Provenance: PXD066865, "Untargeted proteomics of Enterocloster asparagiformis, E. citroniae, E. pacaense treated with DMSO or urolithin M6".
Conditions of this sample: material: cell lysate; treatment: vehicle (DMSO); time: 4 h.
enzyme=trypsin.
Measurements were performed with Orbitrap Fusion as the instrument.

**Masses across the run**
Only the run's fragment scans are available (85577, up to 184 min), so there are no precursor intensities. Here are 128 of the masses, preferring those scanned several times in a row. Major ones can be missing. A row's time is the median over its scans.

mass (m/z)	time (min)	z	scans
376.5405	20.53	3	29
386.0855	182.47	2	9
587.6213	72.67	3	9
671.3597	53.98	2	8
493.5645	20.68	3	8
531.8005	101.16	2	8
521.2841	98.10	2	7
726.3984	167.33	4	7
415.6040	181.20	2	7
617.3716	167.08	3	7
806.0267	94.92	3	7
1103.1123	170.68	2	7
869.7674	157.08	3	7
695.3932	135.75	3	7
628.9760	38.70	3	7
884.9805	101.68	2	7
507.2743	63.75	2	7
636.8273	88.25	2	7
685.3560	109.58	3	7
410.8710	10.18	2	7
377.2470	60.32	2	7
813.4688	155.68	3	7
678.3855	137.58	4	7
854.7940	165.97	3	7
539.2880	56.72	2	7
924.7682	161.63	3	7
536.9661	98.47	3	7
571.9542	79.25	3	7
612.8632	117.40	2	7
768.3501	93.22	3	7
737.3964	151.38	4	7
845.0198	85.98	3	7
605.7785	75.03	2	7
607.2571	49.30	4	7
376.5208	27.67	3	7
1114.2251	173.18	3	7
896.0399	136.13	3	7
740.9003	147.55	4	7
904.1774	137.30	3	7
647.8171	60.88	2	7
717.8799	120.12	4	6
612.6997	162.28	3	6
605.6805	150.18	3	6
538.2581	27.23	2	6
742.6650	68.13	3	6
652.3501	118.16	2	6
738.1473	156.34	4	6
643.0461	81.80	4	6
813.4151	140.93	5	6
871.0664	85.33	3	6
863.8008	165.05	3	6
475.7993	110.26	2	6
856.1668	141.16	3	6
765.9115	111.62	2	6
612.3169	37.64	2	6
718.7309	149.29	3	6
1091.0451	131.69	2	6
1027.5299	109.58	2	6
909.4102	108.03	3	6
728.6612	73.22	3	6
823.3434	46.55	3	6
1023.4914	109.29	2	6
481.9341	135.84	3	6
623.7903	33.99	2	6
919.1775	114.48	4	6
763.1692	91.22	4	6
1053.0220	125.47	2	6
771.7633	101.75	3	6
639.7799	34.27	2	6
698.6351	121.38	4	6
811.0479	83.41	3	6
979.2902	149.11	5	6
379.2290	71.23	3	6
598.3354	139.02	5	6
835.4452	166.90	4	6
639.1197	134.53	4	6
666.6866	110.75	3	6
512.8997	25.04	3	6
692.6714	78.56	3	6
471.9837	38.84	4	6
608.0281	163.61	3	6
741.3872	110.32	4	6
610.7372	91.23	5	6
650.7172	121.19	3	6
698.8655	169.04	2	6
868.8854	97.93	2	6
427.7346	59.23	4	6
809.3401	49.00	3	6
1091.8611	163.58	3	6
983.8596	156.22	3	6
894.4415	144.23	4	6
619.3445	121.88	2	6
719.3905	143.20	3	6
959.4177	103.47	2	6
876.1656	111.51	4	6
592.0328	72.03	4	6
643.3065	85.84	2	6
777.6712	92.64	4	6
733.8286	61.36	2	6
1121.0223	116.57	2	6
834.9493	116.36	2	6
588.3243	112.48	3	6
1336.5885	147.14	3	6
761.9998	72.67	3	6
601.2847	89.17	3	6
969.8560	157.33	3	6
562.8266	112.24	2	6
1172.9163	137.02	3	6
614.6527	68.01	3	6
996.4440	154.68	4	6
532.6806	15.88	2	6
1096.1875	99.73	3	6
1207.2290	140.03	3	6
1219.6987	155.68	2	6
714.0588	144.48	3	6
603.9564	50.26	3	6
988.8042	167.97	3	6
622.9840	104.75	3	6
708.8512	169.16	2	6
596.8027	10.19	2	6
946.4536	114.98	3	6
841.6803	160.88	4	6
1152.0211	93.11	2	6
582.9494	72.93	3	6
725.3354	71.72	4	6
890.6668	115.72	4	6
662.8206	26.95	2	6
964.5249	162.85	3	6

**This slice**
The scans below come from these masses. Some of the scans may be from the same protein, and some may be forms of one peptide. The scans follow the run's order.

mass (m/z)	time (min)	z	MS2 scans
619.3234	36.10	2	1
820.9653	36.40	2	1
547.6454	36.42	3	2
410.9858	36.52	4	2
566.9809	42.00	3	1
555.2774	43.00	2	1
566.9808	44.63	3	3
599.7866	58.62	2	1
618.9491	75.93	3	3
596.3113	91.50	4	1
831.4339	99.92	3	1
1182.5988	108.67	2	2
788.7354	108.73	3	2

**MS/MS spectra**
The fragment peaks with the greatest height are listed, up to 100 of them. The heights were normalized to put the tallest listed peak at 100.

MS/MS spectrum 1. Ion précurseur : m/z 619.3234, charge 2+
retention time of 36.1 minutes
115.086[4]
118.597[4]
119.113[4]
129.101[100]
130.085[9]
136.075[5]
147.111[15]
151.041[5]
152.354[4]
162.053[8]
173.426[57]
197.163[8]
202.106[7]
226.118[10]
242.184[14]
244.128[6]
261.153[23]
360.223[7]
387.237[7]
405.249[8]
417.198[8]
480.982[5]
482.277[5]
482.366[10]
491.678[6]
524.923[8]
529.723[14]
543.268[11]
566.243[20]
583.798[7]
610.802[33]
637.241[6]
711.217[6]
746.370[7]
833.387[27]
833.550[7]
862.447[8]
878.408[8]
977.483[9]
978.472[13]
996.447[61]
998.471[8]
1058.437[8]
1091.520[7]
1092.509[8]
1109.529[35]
Proposed peptides:
  KLYSEEQVNK - firm
Ion assignments:
y1-H2O: 129.10
y1-NH3: 130.09
Y immonium: 136.08
y1: 147.11
b2: 242.18
y2-NH3: 244.13
y2: 261.15
y3: 360.22
b3-H2O: 387.24
b3: 405.25
y7++: 417.20
precursor-NH3++: 610.80
y6: 746.37
y7: 833.39
b7: 878.41
b8: 977.48
y8: 996.45
b9: 1091.52
y9-NH3: 1092.51
y9: 1109.53

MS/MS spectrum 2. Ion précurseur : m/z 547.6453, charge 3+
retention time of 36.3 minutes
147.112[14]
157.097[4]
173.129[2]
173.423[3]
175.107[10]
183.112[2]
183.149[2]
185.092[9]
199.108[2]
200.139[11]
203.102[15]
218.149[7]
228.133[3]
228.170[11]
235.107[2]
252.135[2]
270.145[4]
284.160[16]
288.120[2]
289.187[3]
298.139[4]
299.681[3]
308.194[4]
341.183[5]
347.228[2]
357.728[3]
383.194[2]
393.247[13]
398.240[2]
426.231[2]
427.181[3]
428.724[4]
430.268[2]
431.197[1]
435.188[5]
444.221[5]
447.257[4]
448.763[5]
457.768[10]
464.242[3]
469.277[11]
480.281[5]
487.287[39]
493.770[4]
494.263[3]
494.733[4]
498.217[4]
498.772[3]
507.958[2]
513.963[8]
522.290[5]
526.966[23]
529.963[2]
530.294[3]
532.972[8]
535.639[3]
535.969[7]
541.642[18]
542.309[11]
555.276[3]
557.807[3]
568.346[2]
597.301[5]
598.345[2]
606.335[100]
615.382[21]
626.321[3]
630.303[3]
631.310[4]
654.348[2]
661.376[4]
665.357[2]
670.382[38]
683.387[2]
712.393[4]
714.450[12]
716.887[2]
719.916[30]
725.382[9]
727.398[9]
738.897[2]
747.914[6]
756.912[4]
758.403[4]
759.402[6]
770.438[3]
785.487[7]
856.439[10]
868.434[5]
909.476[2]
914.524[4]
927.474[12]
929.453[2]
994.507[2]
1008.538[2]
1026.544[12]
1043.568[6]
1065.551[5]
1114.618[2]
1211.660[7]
Proposed peptides:
  TTVKPAEEAVKPTAAK - firm
Ion assignments:
y1: 147.11
a2: 175.11
b2-H2O: 185.09
internal PT: 199.11
y2-H2O: 200.14
b2: 203.10
y2: 218.15
internal VK: 228.17
internal PTA-H2O: 252.14
internal PTA: 270.15
b3-H2O: 284.16
y3: 289.19
internal PAE: 298.14
b6++: 299.68
y6++: 308.19
internal PTAA: 341.18
y7++: 357.73
y8++: 393.25
internal KPTA: 398.24
internal KPAE: 426.23
internal PAEE: 427.18
b8++: 428.72
b4: 430.27
y13+++: 447.26
y9-H2O++: 448.76
y9++: 457.77
b9++: 464.24
y5-H2O: 469.28
y14+++: 480.28
y5: 487.29
internal PAEEA: 498.22
y15+++: 513.96
y10++: 522.29
precursor-H2O+++: 541.64
y11++: 557.81
y12++: 606.34
y6: 615.38
y13-H2O++: 661.38
y13++: 670.38
b14++: 712.39
y7: 714.45
y14++: 719.92
b7: 727.40
b15++: 747.91
y15++: 770.44
y8: 785.49
b8: 856.44
y9: 914.52
b9: 927.47
b10-H2O: 1008.54
b10: 1026.54
y10: 1043.57
y11: 1114.62
y12: 1211.66

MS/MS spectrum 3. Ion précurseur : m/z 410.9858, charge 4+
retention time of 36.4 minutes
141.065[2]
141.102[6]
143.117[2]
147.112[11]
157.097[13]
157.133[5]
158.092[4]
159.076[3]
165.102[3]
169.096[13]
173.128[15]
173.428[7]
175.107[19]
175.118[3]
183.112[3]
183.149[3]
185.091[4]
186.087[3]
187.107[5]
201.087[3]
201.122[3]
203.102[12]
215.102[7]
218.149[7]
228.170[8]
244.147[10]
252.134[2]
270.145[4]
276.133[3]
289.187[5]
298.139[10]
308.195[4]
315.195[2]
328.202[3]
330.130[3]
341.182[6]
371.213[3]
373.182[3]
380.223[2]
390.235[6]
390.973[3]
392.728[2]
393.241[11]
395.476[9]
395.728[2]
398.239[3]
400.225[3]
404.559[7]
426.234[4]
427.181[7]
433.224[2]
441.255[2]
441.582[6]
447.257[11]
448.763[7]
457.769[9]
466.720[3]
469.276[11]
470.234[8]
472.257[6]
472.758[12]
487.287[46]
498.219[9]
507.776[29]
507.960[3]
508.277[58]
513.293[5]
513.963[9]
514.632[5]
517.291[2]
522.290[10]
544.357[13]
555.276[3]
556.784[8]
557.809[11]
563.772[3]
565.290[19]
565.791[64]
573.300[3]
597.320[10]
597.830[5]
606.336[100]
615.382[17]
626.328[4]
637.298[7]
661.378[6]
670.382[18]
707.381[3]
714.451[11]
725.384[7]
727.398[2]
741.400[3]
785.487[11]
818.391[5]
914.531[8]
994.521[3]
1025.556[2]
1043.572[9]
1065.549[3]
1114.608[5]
Same neutral mass as scan 2, in a different charge state and at about the same time. Shared peaks include that scan's y10, y10++, y11, y11++, y12++, y13++, y13+++ and y15+++.
Proposed peptides:
  TTVKPAEEAVKPTAAK - firm
Ion assignments:
internal PA-CO: 141.10
y1: 147.11
internal PA: 169.10
a2: 175.11
b2-H2O: 185.09
y4-NH3++: 187.11
internal AE: 201.09
y2-NH3: 201.12
b2: 203.10
y2: 218.15
internal VK: 228.17
y5++: 244.15
internal PTA-H2O: 252.13
internal PTA: 270.15
y3: 289.19
internal PAE: 298.14
y6++: 308.20
internal AEE: 330.13
internal PTAA: 341.18
y4: 390.24
internal KPTA: 398.24
y12+++: 404.56
internal KPAE: 426.23
internal PAEE: 427.18
y13+++: 447.26
y9-H2O++: 448.76
y9++: 457.77
y5-H2O: 469.28
y5: 487.29
internal PAEEA: 498.22
y15+++: 513.96
y10++: 522.29
y11++: 557.81
y12++: 606.34
y6: 615.38
y13-H2O++: 661.38
y13++: 670.38
y7: 714.45
b7: 727.40
y8: 785.49
y9: 914.53
y10-H2O: 1025.56
y10: 1043.57
y11: 1114.61

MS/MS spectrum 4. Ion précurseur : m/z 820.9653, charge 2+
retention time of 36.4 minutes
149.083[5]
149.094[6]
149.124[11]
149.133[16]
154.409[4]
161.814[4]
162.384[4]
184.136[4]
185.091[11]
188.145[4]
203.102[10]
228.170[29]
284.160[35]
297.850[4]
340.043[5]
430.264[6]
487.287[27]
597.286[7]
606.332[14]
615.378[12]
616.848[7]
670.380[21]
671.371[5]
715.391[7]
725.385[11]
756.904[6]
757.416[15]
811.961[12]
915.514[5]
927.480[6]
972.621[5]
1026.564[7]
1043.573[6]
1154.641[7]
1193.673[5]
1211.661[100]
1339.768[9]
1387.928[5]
Same neutral mass as scan 3, in a different charge state and at about the same time. Shared peaks include scan 3's b2, y5, y6, y10, y12++ and y13++.
Proposed peptides:
  TTVKPAEEAVKPTAAK - good
Ion assignments:
b2-H2O: 185.09
b2: 203.10
internal VK: 228.17
b3-H2O: 284.16
b4: 430.26
y5: 487.29
internal PAEEAV: 597.29
y12++: 606.33
y6: 615.38
y13++: 670.38
precursor-H2O++: 811.96
b9: 927.48
b10: 1026.56
y10: 1043.57
b11: 1154.64
y12-H2O: 1193.67
y12: 1211.66
y13: 1339.77

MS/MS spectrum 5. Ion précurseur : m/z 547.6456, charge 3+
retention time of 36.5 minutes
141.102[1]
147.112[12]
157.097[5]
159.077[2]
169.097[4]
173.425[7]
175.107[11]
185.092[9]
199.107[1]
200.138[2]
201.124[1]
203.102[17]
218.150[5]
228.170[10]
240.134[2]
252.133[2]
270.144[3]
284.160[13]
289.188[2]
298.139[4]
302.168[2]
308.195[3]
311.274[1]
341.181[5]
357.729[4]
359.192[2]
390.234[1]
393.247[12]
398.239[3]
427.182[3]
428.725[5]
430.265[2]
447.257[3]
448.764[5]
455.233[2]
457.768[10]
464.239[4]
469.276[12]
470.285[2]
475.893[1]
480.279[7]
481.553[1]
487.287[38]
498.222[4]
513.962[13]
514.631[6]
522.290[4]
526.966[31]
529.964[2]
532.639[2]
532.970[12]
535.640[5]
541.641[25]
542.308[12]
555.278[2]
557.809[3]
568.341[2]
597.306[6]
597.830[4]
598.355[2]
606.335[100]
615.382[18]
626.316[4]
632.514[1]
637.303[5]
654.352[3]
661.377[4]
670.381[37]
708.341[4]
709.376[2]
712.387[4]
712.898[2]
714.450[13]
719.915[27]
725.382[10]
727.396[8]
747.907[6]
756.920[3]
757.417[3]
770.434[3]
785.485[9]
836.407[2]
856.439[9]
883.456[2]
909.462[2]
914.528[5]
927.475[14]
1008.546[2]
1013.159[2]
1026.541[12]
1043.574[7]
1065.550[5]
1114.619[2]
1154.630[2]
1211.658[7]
The same neutral mass as scan 3, in a different charge state and at about the same time. Recurring here: scan 3's y10, y10++, y11, y11++, y12++, y13++, y13+++ and y15+++.
Proposed peptides:
  TTVKPAEEAVKPTAAK - firm
Ion assignments:
internal PA-CO: 141.10
y1: 147.11
internal PA: 169.10
a2: 175.11
b2-H2O: 185.09
internal PT: 199.11
y2-H2O: 200.14
y2-NH3: 201.12
b2: 203.10
y2: 218.15
internal VK: 228.17
internal PTA-H2O: 252.13
internal PTA: 270.14
b3-H2O: 284.16
y3: 289.19
internal PAE: 298.14
b3: 302.17
y6++: 308.20
internal PTAA: 341.18
y7++: 357.73
y4: 390.23
y8++: 393.25
internal KPTA: 398.24
internal PAEE: 427.18
b8++: 428.73
b4: 430.27
y13+++: 447.26
y9-H2O++: 448.76
b9-H2O++: 455.23
y9++: 457.77
b9++: 464.24
y5-H2O: 469.28
y14+++: 480.28
y5: 487.29
internal PAEEA: 498.22
y15+++: 513.96
y10++: 522.29
precursor-H2O+++: 541.64
y11++: 557.81
b6: 598.36
y12++: 606.34
y6: 615.38
y13-H2O++: 661.38
y13++: 670.38
b14++: 712.39
y7: 714.45
y14++: 719.92
b7: 727.40
b15++: 747.91
y15++: 770.43
y8: 785.49
b8: 856.44
b9-H2O: 909.46
y9: 914.53
b9: 927.48
b10: 1026.54
y10: 1043.57
y11: 1114.62
b11: 1154.63
y12: 1211.66

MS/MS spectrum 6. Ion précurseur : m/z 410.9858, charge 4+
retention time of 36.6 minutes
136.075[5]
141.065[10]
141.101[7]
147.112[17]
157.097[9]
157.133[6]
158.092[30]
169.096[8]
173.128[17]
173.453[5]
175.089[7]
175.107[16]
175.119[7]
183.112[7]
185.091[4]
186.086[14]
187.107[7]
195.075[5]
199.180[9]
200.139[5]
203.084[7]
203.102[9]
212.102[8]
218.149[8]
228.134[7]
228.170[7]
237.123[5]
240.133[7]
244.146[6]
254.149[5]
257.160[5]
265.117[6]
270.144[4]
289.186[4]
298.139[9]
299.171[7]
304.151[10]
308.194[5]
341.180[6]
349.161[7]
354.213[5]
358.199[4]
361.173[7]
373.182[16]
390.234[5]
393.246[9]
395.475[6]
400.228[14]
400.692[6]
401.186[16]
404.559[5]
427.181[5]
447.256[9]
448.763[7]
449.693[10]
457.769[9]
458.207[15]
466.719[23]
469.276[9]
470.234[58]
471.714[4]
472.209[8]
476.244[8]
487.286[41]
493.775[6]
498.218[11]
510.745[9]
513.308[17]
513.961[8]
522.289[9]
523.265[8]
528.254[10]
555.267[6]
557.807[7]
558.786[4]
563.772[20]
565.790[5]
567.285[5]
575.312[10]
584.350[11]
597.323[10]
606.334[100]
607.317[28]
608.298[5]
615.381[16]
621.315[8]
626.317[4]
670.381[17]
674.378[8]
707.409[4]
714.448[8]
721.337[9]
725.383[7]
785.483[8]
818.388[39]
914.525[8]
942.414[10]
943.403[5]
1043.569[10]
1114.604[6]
Same precursor as scan 3 and at about the same time. The peaks in common include that scan's y10++, y11, y11++, y12++, y12+++, y13++, y13+++ and y15+++.
Proposed peptides:
  TTVKPAEEAVKPTAAK - firm
Ion assignments:
y1: 147.11
a2: 175.11
b2-H2O: 185.09
y4-NH3++: 187.11
y2-H2O: 200.14
b2: 203.10
y2: 218.15
y5++: 244.15
internal PTA: 270.14
y3: 289.19
internal PAE: 298.14
y6++: 308.19
internal PTAA: 341.18
y4: 390.23
y8++: 393.25
y12+++: 404.56
internal PAEE: 427.18
y13+++: 447.26
y9-H2O++: 448.76
y9++: 457.77
y5-H2O: 469.28
y5: 487.29
internal PAEEA: 498.22
y15+++: 513.96
y10++: 522.29
y11++: 557.81
y12-H2O++: 597.32
y12++: 606.33
y6: 615.38
y13++: 670.38
y7: 714.45
y8: 785.48
y9: 914.53
y10: 1043.57
y11: 1114.60

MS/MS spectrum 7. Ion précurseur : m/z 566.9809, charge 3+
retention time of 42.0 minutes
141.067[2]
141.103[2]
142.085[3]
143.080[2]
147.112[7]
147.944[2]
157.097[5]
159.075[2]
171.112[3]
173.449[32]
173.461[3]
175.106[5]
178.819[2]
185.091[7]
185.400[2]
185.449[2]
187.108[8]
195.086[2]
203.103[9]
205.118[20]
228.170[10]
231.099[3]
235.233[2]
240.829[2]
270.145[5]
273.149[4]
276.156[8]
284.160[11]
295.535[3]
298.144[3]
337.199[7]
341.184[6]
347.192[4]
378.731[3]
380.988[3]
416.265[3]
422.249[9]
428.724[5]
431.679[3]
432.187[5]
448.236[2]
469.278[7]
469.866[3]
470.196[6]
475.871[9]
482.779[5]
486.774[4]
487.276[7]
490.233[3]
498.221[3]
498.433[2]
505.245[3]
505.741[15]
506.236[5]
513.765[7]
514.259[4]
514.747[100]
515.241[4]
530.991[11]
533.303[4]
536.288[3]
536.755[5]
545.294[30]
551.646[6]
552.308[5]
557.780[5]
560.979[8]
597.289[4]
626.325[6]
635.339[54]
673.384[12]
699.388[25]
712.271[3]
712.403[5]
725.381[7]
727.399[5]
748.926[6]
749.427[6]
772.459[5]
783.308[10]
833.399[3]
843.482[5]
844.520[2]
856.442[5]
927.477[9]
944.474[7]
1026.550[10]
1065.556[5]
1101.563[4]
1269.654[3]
Proposed peptides: unassigned

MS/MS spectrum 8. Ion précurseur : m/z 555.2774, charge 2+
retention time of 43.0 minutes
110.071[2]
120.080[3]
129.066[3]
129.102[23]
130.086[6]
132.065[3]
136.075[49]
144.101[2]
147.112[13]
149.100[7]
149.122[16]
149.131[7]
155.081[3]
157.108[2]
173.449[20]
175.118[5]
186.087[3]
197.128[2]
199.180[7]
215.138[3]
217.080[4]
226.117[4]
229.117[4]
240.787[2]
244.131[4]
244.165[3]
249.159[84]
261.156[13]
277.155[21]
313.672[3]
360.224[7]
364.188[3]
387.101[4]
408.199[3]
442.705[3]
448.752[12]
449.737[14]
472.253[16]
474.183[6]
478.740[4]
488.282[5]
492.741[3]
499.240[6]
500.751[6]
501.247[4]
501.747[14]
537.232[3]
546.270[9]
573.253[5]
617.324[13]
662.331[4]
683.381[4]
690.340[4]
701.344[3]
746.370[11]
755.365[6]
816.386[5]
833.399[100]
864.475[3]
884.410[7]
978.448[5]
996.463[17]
Relative to scan 1, the neutral mass is about 128.09 Da lighter. Recurring here: that scan's y1, y2, y3, y6, y7 and y8. Shifted by that mass: that scan's b3 to 277.16 (b2 here).
Proposed peptides:
  LYSEEQVNK - firm
Ion assignments:
y1-H2O: 129.10
y1-NH3: 130.09
Y immonium: 136.08
y1: 147.11
internal SE: 217.08
y2-NH3: 244.13
a2: 249.16
y2: 261.16
b2: 277.16
y3: 360.22
b3: 364.19
y7-H2O++: 408.20
internal SEEQ: 474.18
y4: 488.28
precursor-H2O++: 546.27
y5: 617.32
y6: 746.37
y7: 833.40
y8-H2O: 978.45
y8: 996.46

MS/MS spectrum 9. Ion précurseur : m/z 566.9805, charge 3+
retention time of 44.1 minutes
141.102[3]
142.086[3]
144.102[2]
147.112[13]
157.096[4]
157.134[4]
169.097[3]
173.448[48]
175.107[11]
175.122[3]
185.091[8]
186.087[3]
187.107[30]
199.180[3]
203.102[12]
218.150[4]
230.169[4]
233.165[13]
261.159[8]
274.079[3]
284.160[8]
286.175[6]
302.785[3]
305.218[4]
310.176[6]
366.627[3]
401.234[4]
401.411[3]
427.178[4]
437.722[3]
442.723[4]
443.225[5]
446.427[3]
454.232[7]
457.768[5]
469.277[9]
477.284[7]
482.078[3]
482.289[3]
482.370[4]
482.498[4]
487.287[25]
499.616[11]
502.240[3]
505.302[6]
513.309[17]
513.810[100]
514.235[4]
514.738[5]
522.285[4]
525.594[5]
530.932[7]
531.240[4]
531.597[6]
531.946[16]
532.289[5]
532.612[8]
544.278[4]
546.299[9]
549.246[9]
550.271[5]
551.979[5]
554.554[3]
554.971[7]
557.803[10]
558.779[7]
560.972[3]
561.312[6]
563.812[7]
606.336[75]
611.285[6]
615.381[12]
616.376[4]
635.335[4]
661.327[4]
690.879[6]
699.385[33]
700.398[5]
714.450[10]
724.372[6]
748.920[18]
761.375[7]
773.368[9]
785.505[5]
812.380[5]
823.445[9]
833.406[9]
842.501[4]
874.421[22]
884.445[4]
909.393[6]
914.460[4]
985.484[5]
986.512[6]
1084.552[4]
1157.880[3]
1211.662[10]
Relative to scan 4, this peptide measures about 58.00 Da heavier. Recurring here: scan 4's b2, y5, y6, y12 and y12++. Shifted by that mass, divided by the ion's charge: that scan's b9 to 985.48, b10 to 1084.55, y13++ to 699.39.
Proposed peptides:
  TTVK(cm)PAEEAVKPTAAK - fair
Ion assignments:
y1: 147.11
a2: 175.11
b2-H2O: 185.09
y4-NH3++: 187.11
b2: 203.10
y2: 218.15
b3-H2O: 284.16
y9++: 457.77
y5-H2O: 469.28
y5: 487.29
y14+++: 499.62
y10++: 522.29
y11++: 557.80
precursor-H2O+++: 560.97
precursor-H2O+++ iso1: 561.31
y12++: 606.34
y6: 615.38
y13++: 699.39
y7: 714.45
y14++: 748.92
b9: 985.48
b10: 1084.55
y12: 1211.66

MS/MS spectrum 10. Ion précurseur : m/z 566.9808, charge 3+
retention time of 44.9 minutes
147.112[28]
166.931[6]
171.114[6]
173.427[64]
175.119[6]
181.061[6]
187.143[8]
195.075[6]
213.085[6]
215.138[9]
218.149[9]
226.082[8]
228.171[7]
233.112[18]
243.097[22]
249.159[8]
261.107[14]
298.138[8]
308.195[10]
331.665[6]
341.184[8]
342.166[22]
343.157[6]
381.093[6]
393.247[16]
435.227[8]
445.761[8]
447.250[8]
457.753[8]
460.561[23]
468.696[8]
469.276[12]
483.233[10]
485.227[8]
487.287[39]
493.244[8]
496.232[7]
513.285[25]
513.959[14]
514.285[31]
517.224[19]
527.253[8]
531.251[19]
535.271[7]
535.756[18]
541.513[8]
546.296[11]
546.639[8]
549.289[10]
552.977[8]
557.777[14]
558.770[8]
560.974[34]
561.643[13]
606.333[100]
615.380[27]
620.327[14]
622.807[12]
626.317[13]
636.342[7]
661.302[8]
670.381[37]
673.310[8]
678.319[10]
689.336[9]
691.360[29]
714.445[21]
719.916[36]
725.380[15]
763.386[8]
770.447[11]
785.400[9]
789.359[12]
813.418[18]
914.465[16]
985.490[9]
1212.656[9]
Proposed peptides: unknown

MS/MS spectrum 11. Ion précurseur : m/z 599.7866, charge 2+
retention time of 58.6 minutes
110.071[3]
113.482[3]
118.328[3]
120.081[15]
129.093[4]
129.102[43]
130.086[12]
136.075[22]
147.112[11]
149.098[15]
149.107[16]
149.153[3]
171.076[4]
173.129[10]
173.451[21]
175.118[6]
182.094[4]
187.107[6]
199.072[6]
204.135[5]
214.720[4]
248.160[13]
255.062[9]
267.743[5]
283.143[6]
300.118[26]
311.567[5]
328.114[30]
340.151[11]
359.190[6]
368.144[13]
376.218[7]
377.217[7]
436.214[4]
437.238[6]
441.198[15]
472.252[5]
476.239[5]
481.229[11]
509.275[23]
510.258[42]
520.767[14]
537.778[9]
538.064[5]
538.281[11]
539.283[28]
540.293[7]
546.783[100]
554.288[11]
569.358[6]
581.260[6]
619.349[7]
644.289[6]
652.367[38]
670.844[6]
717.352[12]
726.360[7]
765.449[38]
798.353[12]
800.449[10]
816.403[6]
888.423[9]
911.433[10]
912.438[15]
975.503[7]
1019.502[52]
Proposed peptides:
  (ac)-M(ox)DEILYQTK - good
Ion assignments:
y1-H2O: 129.10
y1-NH3: 130.09
Y immonium: 136.08
y1: 147.11
y2: 248.16
y3-NH3: 359.19
y3: 376.22
y4: 539.28
y5: 652.37
y6: 765.45

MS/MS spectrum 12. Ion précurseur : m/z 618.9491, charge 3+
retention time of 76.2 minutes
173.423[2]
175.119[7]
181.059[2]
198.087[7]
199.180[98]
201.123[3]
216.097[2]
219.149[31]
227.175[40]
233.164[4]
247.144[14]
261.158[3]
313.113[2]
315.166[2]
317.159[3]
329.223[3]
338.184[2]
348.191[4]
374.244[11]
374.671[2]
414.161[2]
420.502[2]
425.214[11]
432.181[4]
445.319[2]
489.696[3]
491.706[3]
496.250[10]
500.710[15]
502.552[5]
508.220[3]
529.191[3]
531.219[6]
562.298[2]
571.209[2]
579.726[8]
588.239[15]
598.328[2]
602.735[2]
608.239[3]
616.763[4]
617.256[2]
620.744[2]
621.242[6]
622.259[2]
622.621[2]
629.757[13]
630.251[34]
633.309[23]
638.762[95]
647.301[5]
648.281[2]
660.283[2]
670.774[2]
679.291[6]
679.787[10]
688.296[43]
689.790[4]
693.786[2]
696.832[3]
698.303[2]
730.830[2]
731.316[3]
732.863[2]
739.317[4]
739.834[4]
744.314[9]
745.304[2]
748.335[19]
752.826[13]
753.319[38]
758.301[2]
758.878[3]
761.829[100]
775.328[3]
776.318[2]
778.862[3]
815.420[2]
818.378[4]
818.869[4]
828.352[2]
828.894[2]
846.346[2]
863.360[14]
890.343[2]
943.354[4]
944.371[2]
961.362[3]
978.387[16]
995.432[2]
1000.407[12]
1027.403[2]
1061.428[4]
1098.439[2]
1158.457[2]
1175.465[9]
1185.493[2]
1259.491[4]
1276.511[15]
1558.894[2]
Proposed peptides: no confident match

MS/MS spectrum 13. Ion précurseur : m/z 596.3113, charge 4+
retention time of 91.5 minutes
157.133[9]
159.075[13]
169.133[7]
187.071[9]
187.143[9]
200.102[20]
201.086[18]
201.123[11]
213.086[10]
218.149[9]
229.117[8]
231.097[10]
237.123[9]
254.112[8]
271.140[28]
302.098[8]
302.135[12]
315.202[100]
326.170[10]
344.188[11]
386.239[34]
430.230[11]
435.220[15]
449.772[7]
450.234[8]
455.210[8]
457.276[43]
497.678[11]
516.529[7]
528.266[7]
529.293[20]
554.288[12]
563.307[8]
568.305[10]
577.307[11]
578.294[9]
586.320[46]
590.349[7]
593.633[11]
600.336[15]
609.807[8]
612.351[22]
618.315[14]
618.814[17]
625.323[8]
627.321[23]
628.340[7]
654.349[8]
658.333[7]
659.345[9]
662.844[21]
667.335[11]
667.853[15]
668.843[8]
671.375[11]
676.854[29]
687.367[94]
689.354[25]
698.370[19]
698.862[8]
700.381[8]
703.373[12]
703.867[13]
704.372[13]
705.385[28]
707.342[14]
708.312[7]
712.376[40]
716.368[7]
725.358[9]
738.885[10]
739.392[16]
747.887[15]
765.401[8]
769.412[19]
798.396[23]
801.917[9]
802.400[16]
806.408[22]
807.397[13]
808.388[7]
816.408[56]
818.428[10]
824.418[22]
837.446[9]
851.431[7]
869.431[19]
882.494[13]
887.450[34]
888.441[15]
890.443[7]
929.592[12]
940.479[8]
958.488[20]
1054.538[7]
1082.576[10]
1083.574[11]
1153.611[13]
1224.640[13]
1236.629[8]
Proposed peptides:
  QAAPVEEVKTEAVAAAETEAAPAK via the M+1 peak - firm
Ion assignments:
b2: 200.10
internal EA: 201.09
y2-NH3: 201.12
internal TE-H2O: 213.09
y2: 218.15
internal VE: 229.12
internal TE: 231.10
b3-NH3: 254.11
b3: 271.14
internal TEA: 302.14
y3: 315.20
internal PVE: 326.17
y7++: 344.19
y4: 386.24
internal KTEA: 430.23
y9-H2O++: 435.22
b5-NH3: 450.23
internal PVEE: 455.21
y5: 457.28
y6-H2O: 568.31
b6-H2O: 578.29
y6: 586.32
b12-H2O++: 618.32
b12-NH3++: 618.81
b12++: 627.32
b13-H2O++: 667.85
b13++: 676.85
y7: 687.37
b14-H2O++: 703.37
b14-NH3++: 703.87
y21+++: 704.37
b7-H2O: 707.34
b7-NH3: 708.31
b14++: 712.38
b15-H2O++: 738.89
b15-H2O++ iso1: 739.39
b15++: 747.89
y8-H2O: 798.40
b8-H2O: 806.41
b8-NH3: 807.40
y8: 816.41
b8: 824.42
y9-H2O: 869.43
y9: 887.45
y10-H2O: 940.48
y10: 958.49
y22-H2O++: 1082.58

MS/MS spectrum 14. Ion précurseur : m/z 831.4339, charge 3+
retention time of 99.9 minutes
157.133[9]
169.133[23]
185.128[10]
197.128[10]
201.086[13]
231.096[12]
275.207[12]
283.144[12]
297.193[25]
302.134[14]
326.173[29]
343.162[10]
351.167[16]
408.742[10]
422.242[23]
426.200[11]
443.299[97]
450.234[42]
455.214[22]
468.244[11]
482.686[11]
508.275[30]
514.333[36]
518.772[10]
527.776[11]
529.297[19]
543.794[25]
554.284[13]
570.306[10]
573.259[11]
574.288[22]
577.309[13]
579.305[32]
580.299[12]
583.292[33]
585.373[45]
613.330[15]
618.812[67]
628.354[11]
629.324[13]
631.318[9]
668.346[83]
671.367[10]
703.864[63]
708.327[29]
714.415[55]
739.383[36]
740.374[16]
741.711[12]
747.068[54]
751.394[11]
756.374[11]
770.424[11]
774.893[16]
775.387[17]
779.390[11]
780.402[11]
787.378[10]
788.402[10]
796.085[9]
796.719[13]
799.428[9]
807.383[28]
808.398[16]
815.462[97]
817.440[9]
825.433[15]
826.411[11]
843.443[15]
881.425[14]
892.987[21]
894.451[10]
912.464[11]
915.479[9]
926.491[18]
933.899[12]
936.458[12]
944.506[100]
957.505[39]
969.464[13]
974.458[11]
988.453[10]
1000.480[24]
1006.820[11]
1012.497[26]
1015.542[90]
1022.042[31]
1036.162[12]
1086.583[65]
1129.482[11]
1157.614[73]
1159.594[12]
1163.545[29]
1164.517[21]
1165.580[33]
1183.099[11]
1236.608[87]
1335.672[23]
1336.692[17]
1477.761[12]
Proposed peptides:
  (pyro)-QAAPVEEVKTEAVAAAETEAAPAKK - firm
Ion assignments:
internal PV-CO: 169.13
internal PV: 197.13
internal EA: 201.09
internal TE: 231.10
y2: 275.21
internal PAK: 297.19
internal TEA: 302.13
internal PVE: 326.17
internal AAAE: 343.16
b4: 351.17
a5: 422.24
y4: 443.30
b5: 450.23
internal PVEE: 455.21
b9++: 468.24
y10++: 508.28
y5: 514.33
b10++: 518.77
y11++: 543.79
internal PVEEV: 554.28
y12-H2O++: 570.31
b11-H2O++: 574.29
y12++: 579.31
b11++: 583.29
y6: 585.37
b12++: 618.81
b13++: 668.35
b14++: 703.86
b7: 708.33
y7: 714.42
b15++: 739.38
y22+++: 747.07
b16++: 774.89
a8: 779.39
b8: 807.38
y8: 815.46
precursor-H2O+++: 825.43
y17++: 843.44
b18-NH3++: 881.43
y18++: 892.99
y9-H2O: 926.49
y9: 944.51
y19++: 957.51
y10: 1015.54
y20++: 1022.04
y11: 1086.58
y12: 1157.61
b11: 1165.58
b12: 1236.61
b13: 1335.67
b15: 1477.76

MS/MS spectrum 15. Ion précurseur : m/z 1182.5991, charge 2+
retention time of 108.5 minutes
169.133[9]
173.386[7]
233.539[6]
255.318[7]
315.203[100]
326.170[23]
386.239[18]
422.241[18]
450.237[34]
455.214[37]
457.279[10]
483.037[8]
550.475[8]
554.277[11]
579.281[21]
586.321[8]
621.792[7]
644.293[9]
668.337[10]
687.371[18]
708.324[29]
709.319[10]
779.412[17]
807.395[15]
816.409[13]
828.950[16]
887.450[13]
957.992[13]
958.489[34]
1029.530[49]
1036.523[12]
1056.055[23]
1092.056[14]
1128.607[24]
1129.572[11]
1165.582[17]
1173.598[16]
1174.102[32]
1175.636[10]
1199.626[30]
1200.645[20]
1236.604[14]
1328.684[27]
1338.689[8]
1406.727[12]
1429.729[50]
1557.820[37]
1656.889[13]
Against scan 14, the neutral mass is about 128.10 Da lighter. Recurring here: that scan's b5, b7, b8, b11, b12 and b13++. Moved by the same mass: that scan's y4 to 315.20 (y3 here), y5 to 386.24 (y4 here), y6 to 457.28 (y5 here), y7 to 586.32 (y6 here), y8 to 687.37 (y7 here).
Proposed peptides:
  (pyro)-QAAPVEEVKTEAVAAAETEAAPAK - firm
Ion assignments:
y3: 315.20
internal PVE: 326.17
y4: 386.24
a5: 422.24
b5: 450.24
internal PVEE: 455.21
y5: 457.28
b6: 579.28
y6: 586.32
b13++: 668.34
y7: 687.37
b7: 708.32
y16++: 779.41
b8: 807.40
y8: 816.41
y17++: 828.95
y9: 887.45
y19++: 957.99
y10: 958.49
y11: 1029.53
b10: 1036.52
y21++: 1056.06
y12: 1128.61
b11: 1165.58
precursor-H2O++: 1173.60
precursor-NH3++: 1174.10
y13: 1199.63
b12: 1236.60
y14: 1328.68
b14: 1406.73
y15: 1429.73
y16: 1557.82
y17: 1656.89

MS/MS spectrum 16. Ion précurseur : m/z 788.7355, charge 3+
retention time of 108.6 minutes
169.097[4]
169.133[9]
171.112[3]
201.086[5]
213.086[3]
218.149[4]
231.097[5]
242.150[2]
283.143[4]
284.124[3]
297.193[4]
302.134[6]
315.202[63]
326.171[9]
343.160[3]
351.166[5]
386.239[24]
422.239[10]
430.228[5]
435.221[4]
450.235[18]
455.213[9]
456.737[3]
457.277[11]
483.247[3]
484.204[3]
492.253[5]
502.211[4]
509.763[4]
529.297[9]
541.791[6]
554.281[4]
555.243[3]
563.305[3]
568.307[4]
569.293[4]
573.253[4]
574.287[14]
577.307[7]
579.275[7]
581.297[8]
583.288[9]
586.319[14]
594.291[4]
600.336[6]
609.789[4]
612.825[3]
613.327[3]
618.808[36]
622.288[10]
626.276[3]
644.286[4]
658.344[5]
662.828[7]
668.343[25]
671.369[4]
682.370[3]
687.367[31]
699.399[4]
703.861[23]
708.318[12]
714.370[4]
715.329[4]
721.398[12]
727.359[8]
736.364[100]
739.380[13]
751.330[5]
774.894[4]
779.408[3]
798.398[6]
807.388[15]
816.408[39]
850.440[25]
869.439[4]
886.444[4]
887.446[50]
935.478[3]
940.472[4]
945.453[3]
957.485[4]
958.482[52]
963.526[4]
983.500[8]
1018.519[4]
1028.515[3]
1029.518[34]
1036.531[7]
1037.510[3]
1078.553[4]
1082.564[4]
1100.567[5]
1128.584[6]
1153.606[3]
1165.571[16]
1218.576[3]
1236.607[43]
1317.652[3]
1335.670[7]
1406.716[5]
The same neutral mass as scan 15, in a different charge state and at about the same time. Shared peaks include that scan's y6, y7, y8, y9, y10, y11, y12 and y16++.
Proposed peptides:
  (pyro)-QAAPVEEVKTEAVAAAETEAAPAK - firm
Ion assignments:
internal AP: 169.10
internal AV: 171.11
internal EA: 201.09
internal TE-H2O: 213.09
y2: 218.15
internal TE: 231.10
internal AVA: 242.15
internal TEA-H2O: 284.12
y3-H2O: 297.19
internal TEA: 302.13
y3: 315.20
internal PVE: 326.17
internal AAAE: 343.16
b4: 351.17
y4: 386.24
a5: 422.24
internal KTEA: 430.23
y9-H2O++: 435.22
b5: 450.24
internal PVEE: 455.21
y5: 457.28
b10-H2O++: 509.76
internal PVEEV: 554.28
y6-H2O: 568.31
y6-NH3: 569.29
b11-H2O++: 574.29
b6: 579.28
b11++: 583.29
y6: 586.32
b12++: 618.81
b13++: 668.34
y7: 687.37
b14++: 703.86
b7: 708.32
b15++: 739.38
b16++: 774.89
y16++: 779.41
y8-H2O: 798.40
b8: 807.39
y8: 816.41
y9-H2O: 869.44
y9: 887.45
b9: 935.48
y10-H2O: 940.47
b19-H2O++: 945.45
y10: 958.48
b10-H2O: 1018.52
y11: 1029.52
b10: 1036.53
y22-H2O++: 1082.56
y12: 1128.58
b11: 1165.57
b12: 1236.61
b13: 1335.67
b14: 1406.72

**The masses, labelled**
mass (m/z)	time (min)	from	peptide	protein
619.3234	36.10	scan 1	KLYSEEQVNK	DUF4177 domain-containing protein (C0CVA5)
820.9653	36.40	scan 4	TTVKPAEEAVKPTAAK	Uncharacterized protein (A0AA41FB71)
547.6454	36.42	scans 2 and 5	TTVKPAEEAVKPTAAK	Uncharacterized protein (A0AA41FB71)
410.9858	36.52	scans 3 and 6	TTVKPAEEAVKPTAAK	Uncharacterized protein (A0AA41FB71)
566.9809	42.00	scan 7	not assigned	-
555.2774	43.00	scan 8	LYSEEQVNK	DUF4177 domain-containing protein (C0CVA5)
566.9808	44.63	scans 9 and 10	TTVK(cm)PAEEAVKPTAAK (uncertain)	Uncharacterized protein (A0AA41FB71), if the peptide is right
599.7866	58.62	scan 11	(ac)-M(ox)DEILYQTK	DUF4177 domain-containing protein (C0CVA5)
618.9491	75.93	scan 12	not assigned	-
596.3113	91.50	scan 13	QAAPVEEVKTEAVAAAETEAAPAK via the M+1 peak	Uncharacterized protein (A0AA41FB71)
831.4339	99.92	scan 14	(pyro)-QAAPVEEVKTEAVAAAETEAAPAKK	Uncharacterized protein (A0AA41FB71)
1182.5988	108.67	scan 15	(pyro)-QAAPVEEVKTEAVAAAETEAAPAK	Uncharacterized protein (A0AA41FB71)
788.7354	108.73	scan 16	(pyro)-QAAPVEEVKTEAVAAAETEAAPAK	Uncharacterized protein (A0AA41FB71)

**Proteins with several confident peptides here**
- Scans 1, 8 and 11: 3 peptides of DUF4177 domain-containing protein (CLOSTASPAR_00906, C0CVA5, [Clostridium] asparagiforme). These scans cover residues 1-9 and 13-22 of its 53 residues.
- Scans 2, 3, 4, 5, 6, 13, 14, 15 and 16: 3 peptides of Uncharacterized protein (GPL26_02245, A0AA41FB71, Enterocloster citroniae). These scans cover residues 10-25 and 30-54 of its 175 residues. Scan 9 may belong here too.